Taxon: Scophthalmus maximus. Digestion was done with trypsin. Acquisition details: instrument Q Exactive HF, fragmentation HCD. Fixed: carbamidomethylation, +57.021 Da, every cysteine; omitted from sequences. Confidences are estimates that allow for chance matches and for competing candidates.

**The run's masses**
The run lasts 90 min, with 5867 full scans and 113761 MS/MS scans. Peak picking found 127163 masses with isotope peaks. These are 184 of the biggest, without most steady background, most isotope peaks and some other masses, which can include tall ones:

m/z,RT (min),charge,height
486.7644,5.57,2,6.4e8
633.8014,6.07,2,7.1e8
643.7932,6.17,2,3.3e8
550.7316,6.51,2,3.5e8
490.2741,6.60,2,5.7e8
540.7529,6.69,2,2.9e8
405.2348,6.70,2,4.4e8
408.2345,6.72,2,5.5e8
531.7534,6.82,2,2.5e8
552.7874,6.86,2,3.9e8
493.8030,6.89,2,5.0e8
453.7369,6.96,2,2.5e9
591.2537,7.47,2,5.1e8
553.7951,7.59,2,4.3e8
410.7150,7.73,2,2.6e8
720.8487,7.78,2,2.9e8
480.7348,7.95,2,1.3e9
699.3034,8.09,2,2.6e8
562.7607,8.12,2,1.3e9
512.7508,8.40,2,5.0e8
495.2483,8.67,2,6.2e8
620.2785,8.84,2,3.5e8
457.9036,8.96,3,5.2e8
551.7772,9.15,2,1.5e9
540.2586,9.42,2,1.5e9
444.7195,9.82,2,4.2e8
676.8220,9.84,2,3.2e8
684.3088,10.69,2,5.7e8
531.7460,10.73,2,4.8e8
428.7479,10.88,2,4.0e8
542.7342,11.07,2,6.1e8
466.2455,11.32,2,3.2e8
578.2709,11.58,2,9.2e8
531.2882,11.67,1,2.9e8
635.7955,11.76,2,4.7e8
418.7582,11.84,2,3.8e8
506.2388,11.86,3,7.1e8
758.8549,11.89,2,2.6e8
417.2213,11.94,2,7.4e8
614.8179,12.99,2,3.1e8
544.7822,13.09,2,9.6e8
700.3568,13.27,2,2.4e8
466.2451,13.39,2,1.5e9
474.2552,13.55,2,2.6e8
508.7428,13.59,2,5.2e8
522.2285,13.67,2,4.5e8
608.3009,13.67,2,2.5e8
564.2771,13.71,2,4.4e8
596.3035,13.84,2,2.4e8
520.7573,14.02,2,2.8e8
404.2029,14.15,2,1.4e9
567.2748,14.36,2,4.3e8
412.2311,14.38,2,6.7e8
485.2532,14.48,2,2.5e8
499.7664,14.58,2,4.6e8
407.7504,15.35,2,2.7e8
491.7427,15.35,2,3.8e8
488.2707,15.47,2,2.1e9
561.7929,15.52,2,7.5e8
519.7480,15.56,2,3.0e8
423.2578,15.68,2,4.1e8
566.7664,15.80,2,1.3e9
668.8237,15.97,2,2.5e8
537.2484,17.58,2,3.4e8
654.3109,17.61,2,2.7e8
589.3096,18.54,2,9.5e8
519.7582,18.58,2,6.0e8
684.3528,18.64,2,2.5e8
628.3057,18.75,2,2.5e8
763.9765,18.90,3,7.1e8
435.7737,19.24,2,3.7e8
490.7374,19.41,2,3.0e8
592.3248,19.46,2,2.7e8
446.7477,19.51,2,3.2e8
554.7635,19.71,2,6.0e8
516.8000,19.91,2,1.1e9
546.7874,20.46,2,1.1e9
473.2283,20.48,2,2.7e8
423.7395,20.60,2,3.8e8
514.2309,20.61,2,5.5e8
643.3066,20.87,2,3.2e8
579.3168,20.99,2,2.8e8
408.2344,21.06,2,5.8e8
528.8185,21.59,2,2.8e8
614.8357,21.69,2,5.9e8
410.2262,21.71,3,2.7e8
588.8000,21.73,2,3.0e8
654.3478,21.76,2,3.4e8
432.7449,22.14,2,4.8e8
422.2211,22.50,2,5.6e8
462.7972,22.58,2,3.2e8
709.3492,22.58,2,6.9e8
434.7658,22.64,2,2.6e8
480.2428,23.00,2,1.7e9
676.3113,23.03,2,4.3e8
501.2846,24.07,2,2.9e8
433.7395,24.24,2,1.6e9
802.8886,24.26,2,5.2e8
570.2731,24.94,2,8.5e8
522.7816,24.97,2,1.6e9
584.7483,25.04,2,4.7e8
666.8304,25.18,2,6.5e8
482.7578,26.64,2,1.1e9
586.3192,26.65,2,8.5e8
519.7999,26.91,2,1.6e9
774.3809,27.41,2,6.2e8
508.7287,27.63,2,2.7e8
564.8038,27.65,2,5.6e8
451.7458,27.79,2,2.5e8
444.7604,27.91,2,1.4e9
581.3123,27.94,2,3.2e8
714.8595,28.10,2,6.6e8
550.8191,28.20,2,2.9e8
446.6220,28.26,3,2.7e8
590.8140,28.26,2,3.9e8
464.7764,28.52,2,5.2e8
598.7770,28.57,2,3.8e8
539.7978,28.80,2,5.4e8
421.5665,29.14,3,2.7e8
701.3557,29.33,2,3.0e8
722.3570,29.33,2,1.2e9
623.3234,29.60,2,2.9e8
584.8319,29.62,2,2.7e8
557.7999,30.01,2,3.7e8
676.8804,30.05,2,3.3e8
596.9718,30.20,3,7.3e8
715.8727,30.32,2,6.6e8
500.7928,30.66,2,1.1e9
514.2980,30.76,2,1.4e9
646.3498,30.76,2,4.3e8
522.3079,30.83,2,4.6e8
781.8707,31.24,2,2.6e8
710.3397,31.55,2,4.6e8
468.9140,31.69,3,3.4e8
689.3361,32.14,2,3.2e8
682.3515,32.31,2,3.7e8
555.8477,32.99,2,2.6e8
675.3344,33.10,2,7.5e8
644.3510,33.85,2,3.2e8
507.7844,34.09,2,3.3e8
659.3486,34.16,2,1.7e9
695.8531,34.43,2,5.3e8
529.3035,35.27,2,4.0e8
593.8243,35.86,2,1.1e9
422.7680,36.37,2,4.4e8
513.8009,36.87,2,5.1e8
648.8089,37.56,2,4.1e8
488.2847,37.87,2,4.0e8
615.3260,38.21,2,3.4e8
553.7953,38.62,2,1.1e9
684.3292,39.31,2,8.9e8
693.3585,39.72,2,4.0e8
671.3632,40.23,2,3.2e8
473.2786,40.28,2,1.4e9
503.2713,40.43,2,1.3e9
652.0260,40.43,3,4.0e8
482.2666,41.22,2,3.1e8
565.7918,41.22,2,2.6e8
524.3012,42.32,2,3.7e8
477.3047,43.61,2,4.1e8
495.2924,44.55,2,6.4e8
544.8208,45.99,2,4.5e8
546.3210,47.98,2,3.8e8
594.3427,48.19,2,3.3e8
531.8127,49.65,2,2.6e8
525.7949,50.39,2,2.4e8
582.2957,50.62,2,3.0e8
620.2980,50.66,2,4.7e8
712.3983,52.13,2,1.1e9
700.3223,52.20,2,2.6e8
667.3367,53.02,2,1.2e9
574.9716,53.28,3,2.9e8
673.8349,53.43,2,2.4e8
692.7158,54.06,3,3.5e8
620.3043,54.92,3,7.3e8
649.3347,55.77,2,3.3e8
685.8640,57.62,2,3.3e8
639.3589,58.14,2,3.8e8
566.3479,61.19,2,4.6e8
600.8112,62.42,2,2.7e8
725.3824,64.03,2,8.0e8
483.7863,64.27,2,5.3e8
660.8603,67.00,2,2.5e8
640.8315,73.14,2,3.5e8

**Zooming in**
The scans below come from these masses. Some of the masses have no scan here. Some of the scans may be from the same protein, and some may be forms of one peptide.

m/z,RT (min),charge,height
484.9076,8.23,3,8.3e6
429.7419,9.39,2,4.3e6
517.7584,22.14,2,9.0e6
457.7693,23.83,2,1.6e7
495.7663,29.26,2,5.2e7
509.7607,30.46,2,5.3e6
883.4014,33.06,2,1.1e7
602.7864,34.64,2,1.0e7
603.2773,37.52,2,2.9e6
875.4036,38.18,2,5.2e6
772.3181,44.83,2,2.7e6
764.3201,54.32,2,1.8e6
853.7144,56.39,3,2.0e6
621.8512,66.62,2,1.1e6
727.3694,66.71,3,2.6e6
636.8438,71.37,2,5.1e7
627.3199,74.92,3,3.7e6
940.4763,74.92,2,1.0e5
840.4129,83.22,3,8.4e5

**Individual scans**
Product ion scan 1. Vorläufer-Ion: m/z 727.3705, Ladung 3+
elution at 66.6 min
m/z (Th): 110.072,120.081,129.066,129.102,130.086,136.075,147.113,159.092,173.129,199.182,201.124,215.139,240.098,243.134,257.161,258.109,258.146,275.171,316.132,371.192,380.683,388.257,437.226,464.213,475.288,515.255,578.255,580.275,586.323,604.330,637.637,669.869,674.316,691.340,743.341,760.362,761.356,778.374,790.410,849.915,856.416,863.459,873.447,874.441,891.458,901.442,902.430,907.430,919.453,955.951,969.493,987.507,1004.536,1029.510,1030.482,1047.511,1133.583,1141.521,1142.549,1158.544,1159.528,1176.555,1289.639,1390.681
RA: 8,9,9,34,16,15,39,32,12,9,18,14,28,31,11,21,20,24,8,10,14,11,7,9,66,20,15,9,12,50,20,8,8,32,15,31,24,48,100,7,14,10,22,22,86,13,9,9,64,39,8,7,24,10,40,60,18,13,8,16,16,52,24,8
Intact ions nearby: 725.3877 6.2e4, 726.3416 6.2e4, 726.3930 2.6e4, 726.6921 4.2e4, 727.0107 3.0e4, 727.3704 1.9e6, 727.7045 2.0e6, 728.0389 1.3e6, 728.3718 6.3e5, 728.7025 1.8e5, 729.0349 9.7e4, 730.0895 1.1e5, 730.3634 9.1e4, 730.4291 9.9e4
Top hit: GDKYNLSILEQEWESLQK (99%)
Fragment annotation: 790.410 -> y6, 891.458 -> b8, 475.288 -> y4, 919.453 -> y7, 1047.511 -> y8, 1176.555 -> y9, 604.330 -> y5, 778.374 -> b7, 1030.482 -> y8-17, 147.113 -> y1, 129.102 -> y1-18, 159.092 -> Imm-W, 691.340 -> b6, 760.362 -> b7-18, 243.134 -> int(LE), 240.098 -> int(EQ-18), 275.171 -> y2, 1004.536 -> b9, 1289.639 -> y10, 873.447 -> b8-18, 258.109 -> int(EQ), 515.255 -> y8-18^2, 258.146 -> y2-17, 1133.583 -> b10, 201.124 -> int(LS), 1158.544 -> y9-18, 1159.528 -> y9-17, 130.086 -> y1-17, 578.255 -> b5, 136.075 -> Imm-Y, 380.683 -> b7-18^2, 215.139 -> int(LE-28), 901.442 -> y7-18, 586.323 -> y5-18, 173.129 -> int(LS-28), 388.257 -> y3, 257.161 -> y2-18, 371.192 -> int(LEQ), 1029.510 -> y8-18, 863.459 -> a8, 464.213 -> b4, 902.430 -> y7-17, 316.132 -> int(EW), 1390.681 -> b12, 674.316 -> b6-17, 987.507 -> b9-17, 437.226 -> b8-18^2

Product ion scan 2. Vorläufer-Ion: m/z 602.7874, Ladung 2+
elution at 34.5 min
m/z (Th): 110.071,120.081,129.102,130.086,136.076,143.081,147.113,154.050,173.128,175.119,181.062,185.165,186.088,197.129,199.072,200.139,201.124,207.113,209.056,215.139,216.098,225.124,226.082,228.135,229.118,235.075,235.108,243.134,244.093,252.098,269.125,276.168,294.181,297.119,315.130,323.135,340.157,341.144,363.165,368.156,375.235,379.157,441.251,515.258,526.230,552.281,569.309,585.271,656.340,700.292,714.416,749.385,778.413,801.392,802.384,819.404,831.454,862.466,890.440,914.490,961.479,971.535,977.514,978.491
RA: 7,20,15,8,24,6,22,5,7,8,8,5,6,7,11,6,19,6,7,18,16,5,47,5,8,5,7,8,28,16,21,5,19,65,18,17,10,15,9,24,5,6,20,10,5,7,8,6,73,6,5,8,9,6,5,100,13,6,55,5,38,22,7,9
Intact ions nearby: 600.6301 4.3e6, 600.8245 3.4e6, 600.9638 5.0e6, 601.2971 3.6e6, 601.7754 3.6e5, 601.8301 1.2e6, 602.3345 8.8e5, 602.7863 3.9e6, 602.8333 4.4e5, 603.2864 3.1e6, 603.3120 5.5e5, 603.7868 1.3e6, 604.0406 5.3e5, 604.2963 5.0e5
Top hit: ENAAYSQFFK (99%)
Fragment annotation: 819.404 -> y6, 656.340 -> y5, 297.119 -> b3-18, 890.440 -> y7, 226.082 -> b2-18, 961.479 -> y8, 244.093 -> b2, 136.076 -> Imm-Y, 368.156 -> b4-18, 147.113 -> y1, 441.251 -> y3, 120.081 -> Imm-F, 294.181 -> y2, 315.130 -> b3, 216.098 -> a2, 129.102 -> y1-18, 363.165 -> int(SQF), 569.309 -> y4, 130.086 -> y1-17, 235.108 -> int(AY), 552.281 -> y4-17, 143.081 -> int(AA), 186.088 -> int(NA), 207.113 -> int(AY-28), 801.392 -> y6-18, 526.230 -> int(YSQF), 802.384 -> y6-17
Probable second peptide in the scan: GGIM(+15.99)DDLIVTR [z=2] - 175.119 -> y1, 228.135 -> b3, 276.168 -> y2, 375.235 -> y3, 831.454 -> y7, 978.491 -> y8

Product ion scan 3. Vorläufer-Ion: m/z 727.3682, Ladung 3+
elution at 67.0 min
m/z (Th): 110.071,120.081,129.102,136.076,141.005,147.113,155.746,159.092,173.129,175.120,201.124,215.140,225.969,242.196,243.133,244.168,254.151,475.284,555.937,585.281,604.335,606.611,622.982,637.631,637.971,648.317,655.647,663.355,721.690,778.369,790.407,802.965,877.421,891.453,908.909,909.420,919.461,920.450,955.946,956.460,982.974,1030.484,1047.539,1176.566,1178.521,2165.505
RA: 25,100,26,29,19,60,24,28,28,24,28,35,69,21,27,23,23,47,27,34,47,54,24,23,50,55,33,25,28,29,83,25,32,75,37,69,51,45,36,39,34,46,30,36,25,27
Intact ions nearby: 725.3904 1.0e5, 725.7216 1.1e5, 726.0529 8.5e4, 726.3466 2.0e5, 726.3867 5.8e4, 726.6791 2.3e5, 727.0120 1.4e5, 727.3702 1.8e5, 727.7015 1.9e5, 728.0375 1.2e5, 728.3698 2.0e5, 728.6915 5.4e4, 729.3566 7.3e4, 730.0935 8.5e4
Same precursor as scan 1 and at about the same time. Recurring here: that scan's b7, b8, y1, y4, y5, y6, y7 and y9.
Top hit: GDKYNLSILEQEWESLQK (90%)
Fragment annotation: 790.407 -> y6, 891.453 -> b8, 147.113 -> y1, 919.461 -> y7, 475.284 -> y4, 604.335 -> y5, 1030.484 -> y8-17, 1176.566 -> y9, 778.369 -> b7, 136.076 -> Imm-Y, 721.690 -> precursor-17^3, 159.092 -> Imm-W, 129.102 -> y1-18

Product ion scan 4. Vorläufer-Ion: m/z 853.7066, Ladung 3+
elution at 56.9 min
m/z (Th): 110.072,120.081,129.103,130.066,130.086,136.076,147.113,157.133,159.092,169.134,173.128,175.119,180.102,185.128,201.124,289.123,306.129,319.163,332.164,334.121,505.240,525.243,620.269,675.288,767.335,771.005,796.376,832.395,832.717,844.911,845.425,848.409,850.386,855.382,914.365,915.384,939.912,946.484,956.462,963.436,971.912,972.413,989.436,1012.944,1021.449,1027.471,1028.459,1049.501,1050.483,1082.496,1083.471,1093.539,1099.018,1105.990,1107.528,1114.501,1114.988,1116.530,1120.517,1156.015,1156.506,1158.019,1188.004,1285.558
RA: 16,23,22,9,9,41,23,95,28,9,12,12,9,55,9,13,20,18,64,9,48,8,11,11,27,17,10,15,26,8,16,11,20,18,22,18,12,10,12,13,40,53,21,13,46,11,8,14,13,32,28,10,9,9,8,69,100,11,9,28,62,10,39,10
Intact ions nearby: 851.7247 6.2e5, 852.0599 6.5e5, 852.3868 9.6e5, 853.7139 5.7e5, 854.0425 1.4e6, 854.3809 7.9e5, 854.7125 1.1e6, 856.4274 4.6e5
Top hit: AIM(+15.99)WVNEREEEELM(+15.99)FDWGDK (99%)
Fragment annotation: 157.133 -> a2, 1114.501 -> y17^2, 332.164 -> b3, 1156.506 -> y9, 185.128 -> b2, 972.413 -> y15^2 13C, 505.240 -> y4, 1021.449 -> y16^2, 971.912 -> y15^2, 1188.004 -> y18^2, 159.092 -> Imm-W, 767.335 -> y6, 147.113 -> y1, 120.081 -> Imm-F, 129.103 -> y1-18, 914.365 -> y7, 306.129 -> int(M(+15.99)W-28), 319.163 -> y3, 1012.944 -> y16-17^2, 939.912 -> y15-64^2, 1027.471 -> y8, 620.269 -> y5, 1285.558 -> y10, 334.121 -> int(M(+15.99)W), 1105.990 -> y17-17^2, 130.086 -> y1-17

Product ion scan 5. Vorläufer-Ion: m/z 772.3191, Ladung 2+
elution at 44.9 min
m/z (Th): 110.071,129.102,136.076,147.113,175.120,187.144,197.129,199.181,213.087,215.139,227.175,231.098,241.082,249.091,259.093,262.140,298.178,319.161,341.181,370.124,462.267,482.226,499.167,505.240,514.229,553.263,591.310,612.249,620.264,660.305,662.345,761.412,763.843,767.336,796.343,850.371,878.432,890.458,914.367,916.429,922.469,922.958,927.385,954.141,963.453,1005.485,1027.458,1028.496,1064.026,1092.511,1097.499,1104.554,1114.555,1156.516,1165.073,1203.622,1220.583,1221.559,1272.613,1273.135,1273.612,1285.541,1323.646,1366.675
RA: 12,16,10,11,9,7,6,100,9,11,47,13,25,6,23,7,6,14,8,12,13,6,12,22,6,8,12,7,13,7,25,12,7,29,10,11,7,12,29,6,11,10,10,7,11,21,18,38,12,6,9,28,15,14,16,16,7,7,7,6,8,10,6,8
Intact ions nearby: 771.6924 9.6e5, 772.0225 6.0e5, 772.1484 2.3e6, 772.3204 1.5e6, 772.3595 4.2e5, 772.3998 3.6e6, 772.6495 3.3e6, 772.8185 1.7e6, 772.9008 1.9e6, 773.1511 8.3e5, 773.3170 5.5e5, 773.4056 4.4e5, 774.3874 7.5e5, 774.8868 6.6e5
Against scan 4, this peptide measures about 1015.47 Da lighter. The peaks in common include scan 4's y1, y3, y4, y5, y6, y7, y8 and y10.
Top hit: EEEELM(+15.99)FDWGDK (99%)
Fragment annotation: 767.336 -> y6, 914.367 -> y7, 241.082 -> b2-18, 259.093 -> b2, 505.240 -> y4, 1027.458 -> y8, 129.102 -> y1-18, 319.161 -> y3, 231.098 -> a2, 620.264 -> y5, 499.167 -> b4-18, 370.124 -> b3-18, 850.371 -> y7-64, 963.453 -> y8-64, 147.113 -> y1, 1285.541 -> y10, 612.249 -> b5-18, 262.140 -> y2, 514.229 -> y8^2
Probable second peptide in the scan: M(+15.99)TIEKPEELEGLMDQAGYDK [z=3] - 249.091 -> b2, 482.226 -> y4, 553.263 -> y5, 796.343 -> y7, 927.385 -> y8, 1097.499 -> y10

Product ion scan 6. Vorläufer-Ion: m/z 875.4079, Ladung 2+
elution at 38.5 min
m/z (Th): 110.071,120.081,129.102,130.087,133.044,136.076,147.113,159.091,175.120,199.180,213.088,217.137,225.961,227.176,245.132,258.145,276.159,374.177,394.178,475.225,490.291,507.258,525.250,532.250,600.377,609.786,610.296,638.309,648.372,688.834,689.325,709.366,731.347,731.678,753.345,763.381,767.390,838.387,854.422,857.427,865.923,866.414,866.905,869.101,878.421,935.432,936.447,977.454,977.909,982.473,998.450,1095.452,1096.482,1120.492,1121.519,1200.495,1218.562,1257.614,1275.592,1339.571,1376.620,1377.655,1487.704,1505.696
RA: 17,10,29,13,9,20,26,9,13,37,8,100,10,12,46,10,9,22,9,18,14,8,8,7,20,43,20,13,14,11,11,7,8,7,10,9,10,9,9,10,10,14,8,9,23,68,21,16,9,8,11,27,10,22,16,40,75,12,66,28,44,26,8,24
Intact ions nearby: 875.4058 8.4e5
Top hit: MIETGPWGDDSATIEK (99%)
Fragment annotation: 217.137 -> a2, 1218.562 -> y11, 935.432 -> y9, 1275.592 -> y12, 245.132 -> b2, 1376.620 -> y13, 609.786 -> y11^2, 129.102 -> y1-18, 147.113 -> y1, 1505.696 -> y14, 878.421 -> y8, 374.177 -> b3, 475.225 -> b4, 1121.519 -> y10, 648.372 -> y6, 866.414 -> precursor-18^2, 490.291 -> y4, 638.309 -> y12^2, 130.087 -> y1-17, 688.834 -> y13^2, 258.145 -> y2-18, 753.345 -> y14^2, 276.159 -> y2, 763.381 -> y7, 159.091 -> Imm-W, 866.905 -> precursor-17^2, 532.250 -> b5

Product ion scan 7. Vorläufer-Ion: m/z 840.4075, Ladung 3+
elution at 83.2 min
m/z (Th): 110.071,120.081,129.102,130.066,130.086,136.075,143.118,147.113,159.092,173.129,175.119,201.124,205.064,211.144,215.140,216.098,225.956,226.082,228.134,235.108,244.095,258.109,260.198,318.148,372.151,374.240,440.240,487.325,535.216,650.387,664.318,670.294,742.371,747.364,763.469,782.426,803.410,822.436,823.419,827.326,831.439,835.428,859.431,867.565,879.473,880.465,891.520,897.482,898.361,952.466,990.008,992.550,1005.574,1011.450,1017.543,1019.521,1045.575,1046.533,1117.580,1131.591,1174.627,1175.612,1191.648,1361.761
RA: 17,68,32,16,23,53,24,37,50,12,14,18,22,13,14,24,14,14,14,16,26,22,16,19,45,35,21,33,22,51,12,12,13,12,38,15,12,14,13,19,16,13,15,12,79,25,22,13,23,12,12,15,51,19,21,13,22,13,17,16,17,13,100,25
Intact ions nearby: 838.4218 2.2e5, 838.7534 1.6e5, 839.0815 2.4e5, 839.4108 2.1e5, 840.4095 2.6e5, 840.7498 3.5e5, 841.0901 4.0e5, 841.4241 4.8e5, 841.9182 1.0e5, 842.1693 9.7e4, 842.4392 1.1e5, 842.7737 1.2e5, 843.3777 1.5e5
Top hit: NEQYYEAIM(+15.99)GIWNQLYINIK (90%)
Fragment annotation: 1191.648 -> y9, 136.075 -> Imm-Y, 650.387 -> y5, 1005.574 -> y8, 159.092 -> Imm-W, 372.151 -> b3, 763.469 -> y6, 147.113 -> y1, 374.240 -> y3, 487.325 -> y4, 129.102 -> y1-18, 244.095 -> b2, 1361.761 -> y11, 216.098 -> a2, 898.361 -> b7, 130.086 -> y1-17, 535.216 -> b4, 258.109 -> int(EQ), 205.064 -> int(M(+15.99)G), 1011.450 -> b8, 827.326 -> b6, 318.148 -> int(IM(+15.99)G), 1174.627 -> y9-17, 260.198 -> y2, 226.082 -> b2-18, 228.134 -> int(IN)

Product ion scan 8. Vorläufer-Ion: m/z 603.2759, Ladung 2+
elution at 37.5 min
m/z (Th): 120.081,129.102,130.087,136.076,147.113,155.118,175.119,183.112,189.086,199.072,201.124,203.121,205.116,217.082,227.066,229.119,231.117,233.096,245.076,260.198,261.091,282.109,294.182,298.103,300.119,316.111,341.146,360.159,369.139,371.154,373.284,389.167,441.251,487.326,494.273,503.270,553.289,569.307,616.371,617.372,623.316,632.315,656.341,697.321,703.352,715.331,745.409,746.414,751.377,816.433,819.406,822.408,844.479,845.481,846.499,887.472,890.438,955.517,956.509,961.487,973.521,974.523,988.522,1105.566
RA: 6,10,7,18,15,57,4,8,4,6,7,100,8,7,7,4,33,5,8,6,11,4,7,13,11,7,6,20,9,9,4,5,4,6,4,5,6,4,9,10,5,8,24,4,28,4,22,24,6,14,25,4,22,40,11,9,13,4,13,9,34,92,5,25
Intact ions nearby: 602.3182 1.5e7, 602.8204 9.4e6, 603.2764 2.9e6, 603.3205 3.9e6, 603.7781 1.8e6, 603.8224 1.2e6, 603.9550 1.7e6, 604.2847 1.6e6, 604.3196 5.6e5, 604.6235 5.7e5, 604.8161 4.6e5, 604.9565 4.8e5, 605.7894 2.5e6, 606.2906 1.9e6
Against scan 2, this peptide measures about 0.98 Da heavier. Shared peaks include that scan's y1, y2, y3, y4, y5, y6, y7 and y8. Shifted by that mass: scan 2's b2 to 245.076, b3 to 316.111.
Top hit: EN(+0.98)AAYSQFFK (98%)
Fragment annotation: 819.406 -> y6, 656.341 -> y5, 136.076 -> Imm-Y, 147.113 -> y1, 890.438 -> y7, 298.103 -> b3-18, 129.102 -> y1-18, 369.139 -> b4-18, 961.487 -> y8, 245.076 -> b2, 227.066 -> b2-18, 130.087 -> y1-17, 294.182 -> y2, 316.111 -> b3, 217.082 -> a2, 120.081 -> Imm-F, 441.251 -> y3, 569.307 -> y4

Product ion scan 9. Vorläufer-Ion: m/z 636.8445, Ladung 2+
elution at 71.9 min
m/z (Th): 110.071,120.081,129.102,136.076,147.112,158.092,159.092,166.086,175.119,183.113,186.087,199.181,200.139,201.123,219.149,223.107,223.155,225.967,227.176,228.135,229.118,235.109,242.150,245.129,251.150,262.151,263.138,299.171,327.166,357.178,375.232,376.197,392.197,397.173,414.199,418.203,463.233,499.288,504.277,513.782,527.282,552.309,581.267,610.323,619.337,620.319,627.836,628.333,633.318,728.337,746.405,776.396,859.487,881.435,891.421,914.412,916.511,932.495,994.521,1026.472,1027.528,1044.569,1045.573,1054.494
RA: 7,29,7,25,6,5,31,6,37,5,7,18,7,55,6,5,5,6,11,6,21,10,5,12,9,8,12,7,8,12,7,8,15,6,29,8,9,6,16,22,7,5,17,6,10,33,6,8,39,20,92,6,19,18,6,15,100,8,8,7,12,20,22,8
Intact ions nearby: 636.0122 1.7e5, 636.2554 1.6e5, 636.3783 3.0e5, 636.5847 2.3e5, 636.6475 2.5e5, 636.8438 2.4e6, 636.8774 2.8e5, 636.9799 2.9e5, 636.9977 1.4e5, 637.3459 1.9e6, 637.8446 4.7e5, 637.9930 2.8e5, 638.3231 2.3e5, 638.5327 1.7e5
Top hit: DLQGIIEEISR (99%)
Fragment annotation: 916.511 -> y8, 746.405 -> y6, 201.123 -> a2, 633.318 -> y5, 175.119 -> y1, 414.199 -> b4, 513.782 -> y9-18^2, 1045.573 -> y9 13C, 229.118 -> b2, 1044.569 -> y9, 859.487 -> y7, 199.181 -> int(II-28), 504.277 -> y4, 1027.528 -> y9-17, 357.178 -> b3, 227.176 -> int(II), 628.333 -> precursor-17^2, 262.151 -> y2, 299.171 -> int(LQG), 375.232 -> y3, 527.282 -> b5, 186.087 -> int(QG), 627.836 -> precursor-18^2, 499.288 -> a5, 397.173 -> b4-17, 242.150 -> int(LQ), 158.092 -> y1-17
Probable second peptide in the scan: HLSTLVDDIWFYAGDR [z=3] - 251.150 -> b2, 418.203 -> y4, 552.309 -> b5, 581.267 -> y5, 728.337 -> y6, 881.435 -> b8, 914.412 -> y7, 994.521 -> b9

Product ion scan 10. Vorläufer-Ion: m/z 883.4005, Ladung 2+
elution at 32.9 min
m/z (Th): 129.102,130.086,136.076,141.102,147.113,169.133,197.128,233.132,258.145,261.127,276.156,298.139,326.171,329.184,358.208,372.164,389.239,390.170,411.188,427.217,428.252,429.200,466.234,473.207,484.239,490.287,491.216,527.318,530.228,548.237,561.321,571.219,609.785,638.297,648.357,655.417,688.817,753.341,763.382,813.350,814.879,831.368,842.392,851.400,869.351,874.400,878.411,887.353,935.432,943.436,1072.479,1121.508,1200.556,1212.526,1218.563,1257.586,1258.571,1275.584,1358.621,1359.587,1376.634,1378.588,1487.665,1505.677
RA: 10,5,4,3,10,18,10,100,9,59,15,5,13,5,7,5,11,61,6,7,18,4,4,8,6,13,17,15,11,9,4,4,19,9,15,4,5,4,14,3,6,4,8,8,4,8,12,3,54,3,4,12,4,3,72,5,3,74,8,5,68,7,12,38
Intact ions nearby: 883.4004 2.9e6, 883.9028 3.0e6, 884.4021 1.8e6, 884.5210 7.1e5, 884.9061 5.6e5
Relative to scan 6, this peptide measures about 15.99 Da heavier. Recurring here: scan 6's y10, y11, y11^2, y12, y12^2, y13, y14 and y14^2. Moved by the same mass: scan 6's b3 to 390.170, b4 to 491.216, b5 to 548.237.
Top hit: M(+15.99)IETGPWGDDSATIEK (99%)
Fragment annotation: 233.132 -> a2, 1275.584 -> y12, 1218.563 -> y11, 1376.634 -> y13, 390.170 -> b3, 261.127 -> b2, 935.432 -> y9, 1505.677 -> y14, 609.785 -> y11^2, 491.216 -> b4, 276.156 -> y2, 648.357 -> y6, 763.382 -> y7, 326.171 -> b3-64, 490.287 -> y4, 1121.508 -> y10, 1487.665 -> y14-18, 878.411 -> y8, 389.239 -> y3, 530.228 -> b5-18, 197.128 -> b2-64, 147.113 -> y1, 129.102 -> y1-18, 638.297 -> y12^2, 258.145 -> y2-18, 548.237 -> b5, 874.400 -> precursor-18^2, 851.400 -> precursor-64^2, 473.207 -> b4-18, 1358.621 -> y13-18, 427.217 -> b4-64, 484.239 -> b5-64, 130.086 -> y1-17, 688.817 -> y13^2, 561.321 -> y5, 831.368 -> b7, 1200.556 -> y11-18, 753.341 -> y14^2

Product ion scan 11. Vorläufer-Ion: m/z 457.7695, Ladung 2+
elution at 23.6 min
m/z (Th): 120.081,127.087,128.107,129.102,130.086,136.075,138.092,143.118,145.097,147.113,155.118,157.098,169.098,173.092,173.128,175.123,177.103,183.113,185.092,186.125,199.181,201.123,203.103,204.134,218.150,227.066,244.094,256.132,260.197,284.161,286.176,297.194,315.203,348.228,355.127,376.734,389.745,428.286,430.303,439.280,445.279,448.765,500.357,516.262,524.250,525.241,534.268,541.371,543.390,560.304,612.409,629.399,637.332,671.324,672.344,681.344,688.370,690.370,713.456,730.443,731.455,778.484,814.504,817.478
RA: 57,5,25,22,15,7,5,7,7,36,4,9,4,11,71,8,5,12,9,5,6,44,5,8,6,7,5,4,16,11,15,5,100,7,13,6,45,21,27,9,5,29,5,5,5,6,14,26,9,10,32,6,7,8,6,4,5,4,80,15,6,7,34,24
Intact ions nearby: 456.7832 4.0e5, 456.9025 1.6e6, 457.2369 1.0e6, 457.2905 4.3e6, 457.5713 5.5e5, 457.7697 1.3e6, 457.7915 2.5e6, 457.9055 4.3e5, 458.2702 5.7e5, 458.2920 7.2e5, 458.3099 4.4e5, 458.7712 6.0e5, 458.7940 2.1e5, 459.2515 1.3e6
Top hit: QDQIGILK (95%)
Fragment annotation: 147.113 -> y1, 448.765 -> precursor-18^2, 430.303 -> y4, 129.102 -> y1-18, 260.197 -> y2, 130.086 -> y1-17, 355.127 -> b3-17, 543.390 -> y5, 637.332 -> b6-18, 227.066 -> b2-17, 244.094 -> b2, 524.250 -> b5-18

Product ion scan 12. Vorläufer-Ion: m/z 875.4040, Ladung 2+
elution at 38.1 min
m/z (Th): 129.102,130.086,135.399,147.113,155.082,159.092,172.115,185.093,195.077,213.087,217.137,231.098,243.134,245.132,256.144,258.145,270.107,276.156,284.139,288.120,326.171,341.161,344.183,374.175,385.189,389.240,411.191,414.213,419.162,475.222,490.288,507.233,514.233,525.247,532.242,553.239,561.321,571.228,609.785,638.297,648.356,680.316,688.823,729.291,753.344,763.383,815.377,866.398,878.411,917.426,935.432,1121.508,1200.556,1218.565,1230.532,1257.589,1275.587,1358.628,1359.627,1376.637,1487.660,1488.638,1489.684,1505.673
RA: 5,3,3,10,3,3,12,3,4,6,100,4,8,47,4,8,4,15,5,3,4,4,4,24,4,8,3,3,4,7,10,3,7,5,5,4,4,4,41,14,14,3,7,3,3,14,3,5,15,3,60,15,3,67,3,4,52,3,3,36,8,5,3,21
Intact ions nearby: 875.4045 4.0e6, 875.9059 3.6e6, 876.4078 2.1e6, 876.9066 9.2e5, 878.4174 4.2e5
The same precursor as scan 6 and at about the same time. Recurring here: that scan's y11, y11^2, y12, y12^2, y13, y13^2, y14 and y14^2.
Top hit: MIETGPWGDDSATIEK (99%)
Fragment annotation: 217.137 -> a2, 1218.565 -> y11, 935.432 -> y9, 1275.587 -> y12, 245.132 -> b2, 609.785 -> y11^2, 1376.637 -> y13, 374.175 -> b3, 1505.673 -> y14, 276.156 -> y2, 1121.508 -> y10, 878.411 -> y8, 648.356 -> y6, 763.383 -> y7, 638.297 -> y12^2, 147.113 -> y1, 490.288 -> y4, 389.240 -> y3, 1487.660 -> y14-18, 243.134 -> int(IE), 258.145 -> y2-18, 688.823 -> y13^2, 475.222 -> b4, 514.233 -> b5-18, 213.087 -> int(ET-18), 866.398 -> precursor-18^2, 1488.638 -> y14-17, 284.139 -> int(PW), 532.242 -> b5, 129.102 -> y1-18, 344.183 -> int(IET), 270.107 -> int(ETG-18), 256.144 -> int(PW-28), 561.321 -> y5, 231.098 -> int(ET), 341.161 -> int(GPW), 326.171 -> int(IET-18), 155.082 -> int(GP), 1200.556 -> y11-18, 288.120 -> int(ETG), 159.092 -> Imm-W, 753.344 -> y14^2, 130.086 -> y1-17, 917.426 -> y9-18, 815.377 -> b7, 1359.627 -> y13-18 13C, 1358.628 -> y13-18

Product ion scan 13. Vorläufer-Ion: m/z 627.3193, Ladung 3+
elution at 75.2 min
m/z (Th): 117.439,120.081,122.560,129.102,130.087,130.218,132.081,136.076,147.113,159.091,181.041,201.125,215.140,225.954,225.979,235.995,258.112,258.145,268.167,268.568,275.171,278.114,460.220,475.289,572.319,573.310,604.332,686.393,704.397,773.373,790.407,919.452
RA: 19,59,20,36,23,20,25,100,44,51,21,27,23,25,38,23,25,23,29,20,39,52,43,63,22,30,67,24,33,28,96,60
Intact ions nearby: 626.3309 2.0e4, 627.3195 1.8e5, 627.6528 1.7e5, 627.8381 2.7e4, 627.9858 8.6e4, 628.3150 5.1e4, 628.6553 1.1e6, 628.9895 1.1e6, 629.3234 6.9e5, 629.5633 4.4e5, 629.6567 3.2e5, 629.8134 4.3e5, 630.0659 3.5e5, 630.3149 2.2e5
Against scan 3, the neutral mass is about 300.15 Da lighter. Shared peaks include scan 3's y1, y4, y5, y6 and y7.
Top hit: YNLSILEQEWESLQK (99%)
Fragment annotation: 136.076 -> Imm-Y, 790.407 -> y6, 604.332 -> y5, 475.289 -> y4, 919.452 -> y7, 278.114 -> b2, 159.091 -> Imm-W, 147.113 -> y1, 460.220 -> b4-18, 275.171 -> y2, 129.102 -> y1-18, 704.397 -> b6, 573.310 -> b5-18, 773.373 -> y6-17, 201.125 -> int(LS), 686.393 -> b6-18, 130.087 -> y1-17, 258.145 -> y2-17

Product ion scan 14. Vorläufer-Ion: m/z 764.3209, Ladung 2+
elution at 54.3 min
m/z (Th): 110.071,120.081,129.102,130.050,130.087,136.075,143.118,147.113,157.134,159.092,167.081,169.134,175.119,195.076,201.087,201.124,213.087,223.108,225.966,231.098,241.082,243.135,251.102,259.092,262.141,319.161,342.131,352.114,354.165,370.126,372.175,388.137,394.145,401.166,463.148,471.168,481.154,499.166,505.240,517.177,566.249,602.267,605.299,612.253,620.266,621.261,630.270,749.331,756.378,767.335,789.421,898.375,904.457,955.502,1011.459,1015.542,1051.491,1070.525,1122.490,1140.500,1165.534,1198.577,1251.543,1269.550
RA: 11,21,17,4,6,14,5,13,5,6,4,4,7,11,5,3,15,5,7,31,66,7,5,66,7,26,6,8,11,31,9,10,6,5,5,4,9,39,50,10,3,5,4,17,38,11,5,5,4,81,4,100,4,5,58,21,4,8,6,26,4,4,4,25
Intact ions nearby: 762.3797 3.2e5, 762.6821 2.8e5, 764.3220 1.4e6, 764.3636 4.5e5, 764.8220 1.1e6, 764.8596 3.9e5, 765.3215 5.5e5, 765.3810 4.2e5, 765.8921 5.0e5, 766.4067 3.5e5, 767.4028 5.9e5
Relative to scan 5, this peptide measures about 16.00 Da lighter. Recurring here: that scan's b2, y1, y2, y3, y4, y5 and y6. Shifted by that mass: scan 5's y7 to 898.375, y8 to 1011.459, y10 to 1269.550.
Top hit: EEEELMFDWGDK (99%)
Fragment annotation: 898.375 -> y7, 767.335 -> y6, 241.082 -> b2-18, 259.092 -> b2, 1011.459 -> y8, 505.240 -> y4, 499.166 -> b4-18, 620.266 -> y5, 370.126 -> b3-18, 231.098 -> a2, 1140.500 -> y9, 319.161 -> y3, 1269.550 -> y10, 120.081 -> Imm-F, 612.253 -> b5-18, 129.102 -> y1-18, 147.113 -> y1, 354.165 -> int(EEL-18), 388.137 -> b3, 517.177 -> b4, 372.175 -> int(EEL), 262.141 -> y2, 243.135 -> int(EL), 1122.490 -> y9-18, 130.087 -> y1-17, 394.145 -> int(MFD), 159.092 -> Imm-W, 749.331 -> y6-18, 1251.543 -> y10-18

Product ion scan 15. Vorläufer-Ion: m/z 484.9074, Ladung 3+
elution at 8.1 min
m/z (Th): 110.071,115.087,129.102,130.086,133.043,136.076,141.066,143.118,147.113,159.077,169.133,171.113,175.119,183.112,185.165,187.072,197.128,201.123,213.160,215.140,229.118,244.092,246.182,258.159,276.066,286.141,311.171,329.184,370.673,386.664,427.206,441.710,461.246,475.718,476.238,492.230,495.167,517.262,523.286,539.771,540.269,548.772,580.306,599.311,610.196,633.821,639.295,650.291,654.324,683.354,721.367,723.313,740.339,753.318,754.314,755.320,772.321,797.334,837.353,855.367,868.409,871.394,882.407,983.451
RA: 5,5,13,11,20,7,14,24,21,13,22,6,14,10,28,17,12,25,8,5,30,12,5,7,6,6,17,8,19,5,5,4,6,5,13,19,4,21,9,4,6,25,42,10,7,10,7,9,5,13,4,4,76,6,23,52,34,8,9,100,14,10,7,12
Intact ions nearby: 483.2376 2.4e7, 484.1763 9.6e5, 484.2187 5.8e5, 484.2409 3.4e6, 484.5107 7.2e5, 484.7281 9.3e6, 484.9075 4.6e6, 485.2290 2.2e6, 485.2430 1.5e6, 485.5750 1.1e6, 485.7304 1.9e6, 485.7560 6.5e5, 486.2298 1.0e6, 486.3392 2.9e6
Top hit: ADGLLTNNHPASDK (99%)
Fragment annotation: 548.772 -> y10^2, 517.262 -> y5, 147.113 -> y1, 492.230 -> y9^2, 187.072 -> b2, 129.102 -> y1-18, 159.077 -> a2, 983.451 -> y9, 244.092 -> b3, 130.086 -> y1-17, 633.821 -> y12^2, 882.407 -> y8, 110.071 -> Imm-H, 654.324 -> y6, 441.710 -> y8^2, 539.771 -> y10-18^2
Probable second peptide in the scan: IDCGGGYVK [z=2] - 229.118 -> b2, 246.182 -> y2, 523.286 -> y5, 580.306 -> y6, 740.339 -> y7, 855.367 -> y8

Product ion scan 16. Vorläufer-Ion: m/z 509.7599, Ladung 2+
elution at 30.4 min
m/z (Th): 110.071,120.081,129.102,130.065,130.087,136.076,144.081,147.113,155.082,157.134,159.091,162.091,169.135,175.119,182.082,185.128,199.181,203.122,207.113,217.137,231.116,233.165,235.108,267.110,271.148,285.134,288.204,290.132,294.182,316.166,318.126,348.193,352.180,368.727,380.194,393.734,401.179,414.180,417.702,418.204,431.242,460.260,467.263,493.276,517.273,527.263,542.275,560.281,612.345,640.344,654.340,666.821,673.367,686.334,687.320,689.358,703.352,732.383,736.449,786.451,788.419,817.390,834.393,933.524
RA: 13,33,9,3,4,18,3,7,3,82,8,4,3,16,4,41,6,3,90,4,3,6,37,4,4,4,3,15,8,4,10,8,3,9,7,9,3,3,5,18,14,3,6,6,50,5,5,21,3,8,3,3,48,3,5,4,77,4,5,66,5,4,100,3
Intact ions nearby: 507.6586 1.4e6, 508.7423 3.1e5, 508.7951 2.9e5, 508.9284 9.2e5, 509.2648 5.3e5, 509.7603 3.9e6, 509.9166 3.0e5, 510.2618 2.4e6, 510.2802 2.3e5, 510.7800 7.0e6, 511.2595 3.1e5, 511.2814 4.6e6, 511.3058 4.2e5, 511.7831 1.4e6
Top hit: AIMWVNER (99%)
Fragment annotation: 834.393 -> y6, 157.134 -> a2, 703.352 -> y5, 517.273 -> y4, 185.128 -> b2, 418.204 -> y3, 175.119 -> y1, 290.132 -> int(MW-28), 318.126 -> int(MW), 159.091 -> Imm-W, 417.702 -> y6^2, 316.166 -> b3, 401.179 -> y3-17, 352.180 -> y5^2

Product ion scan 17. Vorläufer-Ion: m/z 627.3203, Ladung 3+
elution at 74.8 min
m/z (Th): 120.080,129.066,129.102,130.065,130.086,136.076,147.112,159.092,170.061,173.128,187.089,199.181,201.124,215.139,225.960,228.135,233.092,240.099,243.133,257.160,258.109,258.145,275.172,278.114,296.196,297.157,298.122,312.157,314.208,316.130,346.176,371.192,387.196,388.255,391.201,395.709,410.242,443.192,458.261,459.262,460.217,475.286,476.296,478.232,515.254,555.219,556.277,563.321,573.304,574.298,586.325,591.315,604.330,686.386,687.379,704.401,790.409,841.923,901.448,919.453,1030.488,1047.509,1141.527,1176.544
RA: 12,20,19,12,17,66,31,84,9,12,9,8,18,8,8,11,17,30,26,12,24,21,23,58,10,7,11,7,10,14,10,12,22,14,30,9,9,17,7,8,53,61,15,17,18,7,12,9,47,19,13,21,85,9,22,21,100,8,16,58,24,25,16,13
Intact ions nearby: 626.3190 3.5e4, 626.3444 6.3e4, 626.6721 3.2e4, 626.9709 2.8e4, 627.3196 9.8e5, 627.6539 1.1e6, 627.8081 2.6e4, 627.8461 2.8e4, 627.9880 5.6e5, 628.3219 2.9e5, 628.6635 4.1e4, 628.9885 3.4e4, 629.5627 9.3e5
The same precursor as scan 13 and at about the same time. Shared peaks include scan 13's b2, b6, y1, y2, y4, y5, y6 and y7.
Top hit: YNLSILEQEWESLQK (99%)
Fragment annotation: 790.409 -> y6, 604.330 -> y5, 159.092 -> Imm-W, 136.076 -> Imm-Y, 475.286 -> y4, 919.453 -> y7, 278.114 -> b2, 460.217 -> b4-18, 573.304 -> b5-18, 147.112 -> y1, 391.201 -> b3, 240.099 -> int(EQ-18), 243.133 -> int(LE), 1047.509 -> y8, 1030.488 -> y8-17, 258.109 -> int(EQ), 275.172 -> y2, 387.196 -> y6-17^2, 687.379 -> b6-17, 591.315 -> b5, 258.145 -> y2-17, 704.401 -> b6, 129.102 -> y1-18, 201.124 -> int(LS), 515.254 -> y8-18^2, 130.086 -> y1-17, 478.232 -> b4, 901.448 -> y7-18, 388.255 -> y3, 316.130 -> int(EW), 586.325 -> y5-18, 1176.544 -> y9, 257.160 -> y2-18, 173.128 -> int(LS-28), 371.192 -> int(LEQ), 228.135 -> int(NL), 314.208 -> int(LSI), 296.196 -> int(LSI-18), 686.386 -> b6-18, 563.321 -> a5, 395.709 -> y6^2, 215.139 -> int(LE-28), 458.261 -> y4-17

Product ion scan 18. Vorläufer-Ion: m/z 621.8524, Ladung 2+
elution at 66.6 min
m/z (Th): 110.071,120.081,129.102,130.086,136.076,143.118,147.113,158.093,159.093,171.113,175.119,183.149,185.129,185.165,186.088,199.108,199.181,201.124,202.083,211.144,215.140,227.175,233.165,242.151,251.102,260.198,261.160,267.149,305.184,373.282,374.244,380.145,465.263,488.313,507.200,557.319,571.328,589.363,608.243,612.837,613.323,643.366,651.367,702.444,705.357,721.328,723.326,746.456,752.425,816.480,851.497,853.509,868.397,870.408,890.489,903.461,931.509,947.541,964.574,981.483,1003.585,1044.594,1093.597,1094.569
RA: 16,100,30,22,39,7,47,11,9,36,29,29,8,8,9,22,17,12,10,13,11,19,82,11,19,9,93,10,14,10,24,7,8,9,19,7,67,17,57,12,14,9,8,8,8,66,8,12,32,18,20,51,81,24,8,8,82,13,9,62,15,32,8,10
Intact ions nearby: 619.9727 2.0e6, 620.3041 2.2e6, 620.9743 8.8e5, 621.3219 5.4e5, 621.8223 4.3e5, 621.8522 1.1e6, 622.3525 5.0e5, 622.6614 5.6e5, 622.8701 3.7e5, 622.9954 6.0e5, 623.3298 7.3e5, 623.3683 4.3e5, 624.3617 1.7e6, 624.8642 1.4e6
Top hit: TPIDNLTDLLK (99%)
Fragment annotation: 931.509 -> y8, 571.328 -> y10^2, 147.113 -> y1, 171.113 -> a2, 1044.594 -> y9, 129.102 -> y1-18, 870.408 -> b8, 199.108 -> b2, 130.086 -> y1-17, 816.480 -> y7, 589.363 -> y5, 612.837 -> precursor-18^2, 373.282 -> y3, 260.198 -> y2, 488.313 -> y4, 702.444 -> y6

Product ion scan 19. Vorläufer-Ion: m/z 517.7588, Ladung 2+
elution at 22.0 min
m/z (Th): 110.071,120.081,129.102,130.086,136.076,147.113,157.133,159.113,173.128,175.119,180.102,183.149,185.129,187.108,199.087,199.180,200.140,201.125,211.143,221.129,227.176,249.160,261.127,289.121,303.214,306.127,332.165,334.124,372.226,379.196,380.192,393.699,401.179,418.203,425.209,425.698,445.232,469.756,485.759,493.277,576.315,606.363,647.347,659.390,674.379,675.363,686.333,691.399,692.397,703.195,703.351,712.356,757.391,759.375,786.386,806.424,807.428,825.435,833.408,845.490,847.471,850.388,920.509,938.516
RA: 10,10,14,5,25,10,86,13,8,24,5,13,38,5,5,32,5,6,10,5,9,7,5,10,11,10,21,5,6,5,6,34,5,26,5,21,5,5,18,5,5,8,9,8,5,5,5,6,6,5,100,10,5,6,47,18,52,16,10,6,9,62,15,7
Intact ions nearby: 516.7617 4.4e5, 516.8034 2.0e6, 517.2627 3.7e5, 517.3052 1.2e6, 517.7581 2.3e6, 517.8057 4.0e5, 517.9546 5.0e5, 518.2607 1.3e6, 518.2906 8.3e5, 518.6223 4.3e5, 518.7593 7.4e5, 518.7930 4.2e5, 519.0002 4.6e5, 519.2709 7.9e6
Relative to scan 16, the neutral mass is about 16.00 Da heavier. The peaks in common include scan 16's b2, y1, y3 and y5. Shifted by that mass, divided by the ion's charge: that scan's b3 to 332.165, y6 to 850.388, y6^2 to 425.698.
Top hit: AIM(+15.99)WVNER (90%)
Fragment annotation: 703.351 -> y5, 157.133 -> a2, 850.388 -> y6, 786.386 -> y6-64, 185.129 -> b2, 393.699 -> y6-64^2, 418.203 -> y3, 175.119 -> y1, 332.165 -> b3, 425.698 -> y6^2, 485.759 -> precursor-64^2, 306.127 -> int(M(+15.99)W-28), 261.127 -> int(IM(+15.99)), 334.124 -> int(M(+15.99)W), 401.179 -> y3-17

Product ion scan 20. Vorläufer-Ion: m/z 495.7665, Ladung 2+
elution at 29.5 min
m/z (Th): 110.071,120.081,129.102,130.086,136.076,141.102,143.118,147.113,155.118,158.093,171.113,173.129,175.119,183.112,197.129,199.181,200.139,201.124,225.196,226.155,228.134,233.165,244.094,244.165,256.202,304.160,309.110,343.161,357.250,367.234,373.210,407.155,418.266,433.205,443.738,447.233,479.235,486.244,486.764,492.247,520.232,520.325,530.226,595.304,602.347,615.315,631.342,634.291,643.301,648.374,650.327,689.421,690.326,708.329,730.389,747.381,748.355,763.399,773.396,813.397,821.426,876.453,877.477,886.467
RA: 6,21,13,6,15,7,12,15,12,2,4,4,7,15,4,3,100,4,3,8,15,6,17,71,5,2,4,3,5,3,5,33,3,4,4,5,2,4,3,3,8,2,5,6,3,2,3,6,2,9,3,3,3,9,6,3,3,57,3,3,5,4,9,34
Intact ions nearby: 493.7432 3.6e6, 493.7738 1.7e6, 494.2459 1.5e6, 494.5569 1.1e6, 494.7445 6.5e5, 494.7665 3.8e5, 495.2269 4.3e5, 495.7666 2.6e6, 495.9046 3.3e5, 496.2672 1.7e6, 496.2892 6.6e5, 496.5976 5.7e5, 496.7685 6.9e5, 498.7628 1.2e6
Top hit: NIDQYIPK (99%)
Fragment annotation: 200.139 -> a2, 244.165 -> y2, 763.399 -> y6, 407.155 -> int(DQY), 244.094 -> int(DQ), 147.113 -> y1, 136.076 -> Imm-Y, 228.134 -> b2, 129.102 -> y1-18, 648.374 -> y5, 226.155 -> y2-18, 130.086 -> y1-17, 357.250 -> y3, 631.342 -> y5-17, 486.764 -> precursor-18^2, 343.161 -> b3

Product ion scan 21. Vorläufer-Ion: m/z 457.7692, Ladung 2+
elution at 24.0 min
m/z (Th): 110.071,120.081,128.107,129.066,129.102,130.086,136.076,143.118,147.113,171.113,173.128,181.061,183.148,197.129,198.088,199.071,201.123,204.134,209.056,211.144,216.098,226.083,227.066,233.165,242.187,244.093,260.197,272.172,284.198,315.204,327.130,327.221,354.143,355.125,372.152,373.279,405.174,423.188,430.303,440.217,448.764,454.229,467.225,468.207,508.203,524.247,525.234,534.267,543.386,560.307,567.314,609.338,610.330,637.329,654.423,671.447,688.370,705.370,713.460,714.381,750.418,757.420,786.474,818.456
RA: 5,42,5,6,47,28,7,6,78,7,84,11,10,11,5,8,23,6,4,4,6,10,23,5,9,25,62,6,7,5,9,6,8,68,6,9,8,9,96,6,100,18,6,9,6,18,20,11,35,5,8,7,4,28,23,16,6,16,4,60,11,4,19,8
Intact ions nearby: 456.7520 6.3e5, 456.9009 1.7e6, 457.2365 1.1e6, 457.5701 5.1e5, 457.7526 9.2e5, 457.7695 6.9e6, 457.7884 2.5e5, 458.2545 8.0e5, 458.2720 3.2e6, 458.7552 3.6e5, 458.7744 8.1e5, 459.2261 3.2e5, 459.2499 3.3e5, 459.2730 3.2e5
The same precursor as scan 11 and at about the same time. Recurring here: that scan's b2, y1, y2, y4 and y5.
Top hit: QDQIGILK (99%)
Fragment annotation: 448.764 -> precursor-18^2, 430.303 -> y4, 147.113 -> y1, 355.125 -> b3-17, 260.197 -> y2, 129.102 -> y1-18, 543.386 -> y5, 130.086 -> y1-17, 637.329 -> b6-18, 244.093 -> b2, 654.423 -> y6-17, 227.066 -> b2-17, 525.234 -> b5-17, 786.474 -> y7, 524.247 -> b5-18, 671.447 -> y6, 750.418 -> b7-18, 226.083 -> b2-18, 468.207 -> b4-17, 373.279 -> y3, 242.187 -> y2-18, 354.143 -> b3-18, 171.113 -> int(IG), 284.198 -> int(IGI), 372.152 -> b3, 143.118 -> int(IG-28), 216.098 -> a2, 467.225 -> b4-18

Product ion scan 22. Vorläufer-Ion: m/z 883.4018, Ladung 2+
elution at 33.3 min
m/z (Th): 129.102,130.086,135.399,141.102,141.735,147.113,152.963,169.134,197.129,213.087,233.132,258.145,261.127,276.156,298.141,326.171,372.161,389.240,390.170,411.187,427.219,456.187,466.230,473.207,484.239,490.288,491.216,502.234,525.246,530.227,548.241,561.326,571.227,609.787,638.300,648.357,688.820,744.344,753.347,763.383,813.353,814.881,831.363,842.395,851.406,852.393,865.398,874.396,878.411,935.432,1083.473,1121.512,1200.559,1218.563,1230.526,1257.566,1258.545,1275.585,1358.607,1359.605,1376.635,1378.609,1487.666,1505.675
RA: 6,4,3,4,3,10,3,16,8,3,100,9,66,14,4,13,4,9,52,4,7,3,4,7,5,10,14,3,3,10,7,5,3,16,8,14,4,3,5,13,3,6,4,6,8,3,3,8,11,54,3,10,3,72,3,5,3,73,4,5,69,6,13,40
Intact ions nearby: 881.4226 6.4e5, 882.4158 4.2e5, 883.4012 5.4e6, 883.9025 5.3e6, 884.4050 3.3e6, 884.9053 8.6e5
The same precursor as scan 10 and at about the same time. The peaks in common include scan 10's y11, y11^2, y12, y12^2, y13, y13^2, y14 and y14^2.
Top hit: M(+15.99)IETGPWGDDSATIEK (99%)
Fragment annotation: 233.132 -> a2, 1275.585 -> y12, 1218.563 -> y11, 1376.635 -> y13, 261.127 -> b2, 935.432 -> y9, 390.170 -> b3, 1505.675 -> y14, 609.787 -> y11^2, 491.216 -> b4, 648.357 -> y6, 276.156 -> y2, 763.383 -> y7, 1487.666 -> y14-18, 326.171 -> b3-64, 878.411 -> y8, 147.113 -> y1, 490.288 -> y4, 530.227 -> b5-18, 1121.512 -> y10, 258.145 -> y2-18, 389.240 -> y3, 197.129 -> b2-64, 638.300 -> y12^2, 874.396 -> precursor-18^2, 851.406 -> precursor-64^2, 548.241 -> b5, 473.207 -> b4-18, 427.219 -> b4-64, 129.102 -> y1-18, 484.239 -> b5-64, 561.326 -> y5, 1359.605 -> y13-17, 753.347 -> y14^2, 1257.566 -> y12-18, 372.161 -> b3-18, 130.086 -> y1-17, 688.820 -> y13^2, 831.363 -> b7, 1200.559 -> y11-18, 456.187 -> int(PWGD), 744.344 -> y14-18^2, 813.353 -> b7-18

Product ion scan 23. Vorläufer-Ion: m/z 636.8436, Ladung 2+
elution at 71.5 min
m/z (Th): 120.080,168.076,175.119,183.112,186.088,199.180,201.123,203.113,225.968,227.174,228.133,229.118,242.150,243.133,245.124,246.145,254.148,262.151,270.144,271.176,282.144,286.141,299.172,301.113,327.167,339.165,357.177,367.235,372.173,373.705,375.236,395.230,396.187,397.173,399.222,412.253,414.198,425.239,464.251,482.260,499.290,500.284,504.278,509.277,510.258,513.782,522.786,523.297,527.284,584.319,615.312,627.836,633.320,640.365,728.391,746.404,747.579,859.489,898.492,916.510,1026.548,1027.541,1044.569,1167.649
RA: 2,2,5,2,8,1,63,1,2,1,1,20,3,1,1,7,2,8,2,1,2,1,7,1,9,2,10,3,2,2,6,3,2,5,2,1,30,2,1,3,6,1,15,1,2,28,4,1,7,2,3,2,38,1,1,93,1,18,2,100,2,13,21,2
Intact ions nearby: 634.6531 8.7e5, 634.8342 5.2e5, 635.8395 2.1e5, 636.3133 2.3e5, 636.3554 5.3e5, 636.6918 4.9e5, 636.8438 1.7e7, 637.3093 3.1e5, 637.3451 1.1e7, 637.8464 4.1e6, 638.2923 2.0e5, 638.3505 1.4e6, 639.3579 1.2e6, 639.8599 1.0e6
Same precursor as scan 9 and at about the same time. Shared peaks include scan 9's y2, y3, y4, y5, y6, y7, y8 and y9.
Top hit: DLQGIIEEISR (99%)
Fragment annotation: 916.510 -> y8, 746.404 -> y6, 201.123 -> a2, 633.320 -> y5, 414.198 -> b4, 513.782 -> y9-18^2, 1044.569 -> y9, 229.118 -> b2, 859.489 -> y7, 504.278 -> y4, 1027.541 -> y9-17, 357.177 -> b3, 262.151 -> y2, 186.088 -> int(QG), 299.172 -> int(LQG), 527.284 -> b5, 375.236 -> y3, 499.290 -> a5, 397.173 -> b4-17, 175.119 -> y1, 522.786 -> y9^2, 242.150 -> int(LQ), 615.312 -> y5-18, 510.258 -> b5-17, 627.836 -> precursor-18^2, 396.187 -> b4-18, 339.165 -> b3-18, 898.492 -> y8-18, 373.705 -> y6^2, 728.391 -> y6-18, 199.180 -> int(II-28), 243.133 -> int(IE), 412.253 -> int(LQGI), 227.174 -> int(II), 509.277 -> b5-18, 640.365 -> b6, 245.124 -> y2-17

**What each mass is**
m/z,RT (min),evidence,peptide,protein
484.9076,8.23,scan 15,ADGLLTNNHPASDK,Putative desmoplakin (A0A2U9BJ22)
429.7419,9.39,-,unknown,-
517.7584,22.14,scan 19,AIM(+15.99)WVNER,Putative desmoplakin (A0A2U9BJ22)
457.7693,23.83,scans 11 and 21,QDQIGILK,Putative desmoplakin (A0A2U9BJ22)
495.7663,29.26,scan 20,NIDQYIPK,Putative desmoplakin (A0A2U9BJ22)
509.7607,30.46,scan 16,AIMWVNER,Putative desmoplakin (A0A2U9BJ22)
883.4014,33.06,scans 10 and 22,M(+15.99)IETGPWGDDSATIEK,Putative desmoplakin (A0A2U9BJ22)
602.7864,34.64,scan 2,ENAAYSQFFK,Putative desmoplakin (A0A2U9BJ22)
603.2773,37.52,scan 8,EN(+0.98)AAYSQFFK,Putative desmoplakin (A0A2U9BJ22)
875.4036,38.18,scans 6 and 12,MIETGPWGDDSATIEK,Putative desmoplakin (A0A2U9BJ22)
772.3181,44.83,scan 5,EEEELM(+15.99)FDWGDK,Putative desmoplakin (A0A2U9BJ22)
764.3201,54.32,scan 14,EEEELMFDWGDK,Putative desmoplakin (A0A2U9BJ22)
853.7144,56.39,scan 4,AIM(+15.99)WVNEREEEELM(+15.99)FDWGDK,Putative desmoplakin (A0A2U9BJ22)
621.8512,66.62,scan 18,TPIDNLTDLLK,Putative desmoplakin (A0A2U9BJ22)
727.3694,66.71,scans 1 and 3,GDKYNLSILEQEWESLQK,Putative desmoplakin (A0A2U9BJ22)
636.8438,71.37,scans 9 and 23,DLQGIIEEISR,Putative desmoplakin (A0A2U9BJ22)
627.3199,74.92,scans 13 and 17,YNLSILEQEWESLQK,Putative desmoplakin (A0A2U9BJ22)
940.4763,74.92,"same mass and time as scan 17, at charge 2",YNLSILEQEWESLQK,Putative desmoplakin (A0A2U9BJ22)
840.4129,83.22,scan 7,NEQYYEAIM(+15.99)GIWNQLYINIK,Putative desmoplakin (A0A2U9BJ22)

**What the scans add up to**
- Scans 1, 2, 3, 4, 5, 6, 7, 8, 9, 10, 11, 12, 13, 14, 15, 16, 17, 18, 19, 20, 21, 22 and 23: 13 peptides of Putative desmoplakin (SMAX5B_006357, A0A2U9BJ22). These scans cover residues 190-205, 232-249, 260-298, 324-337, 365-374, 400-410, 462-469 and 517-536 of its 2662 residues.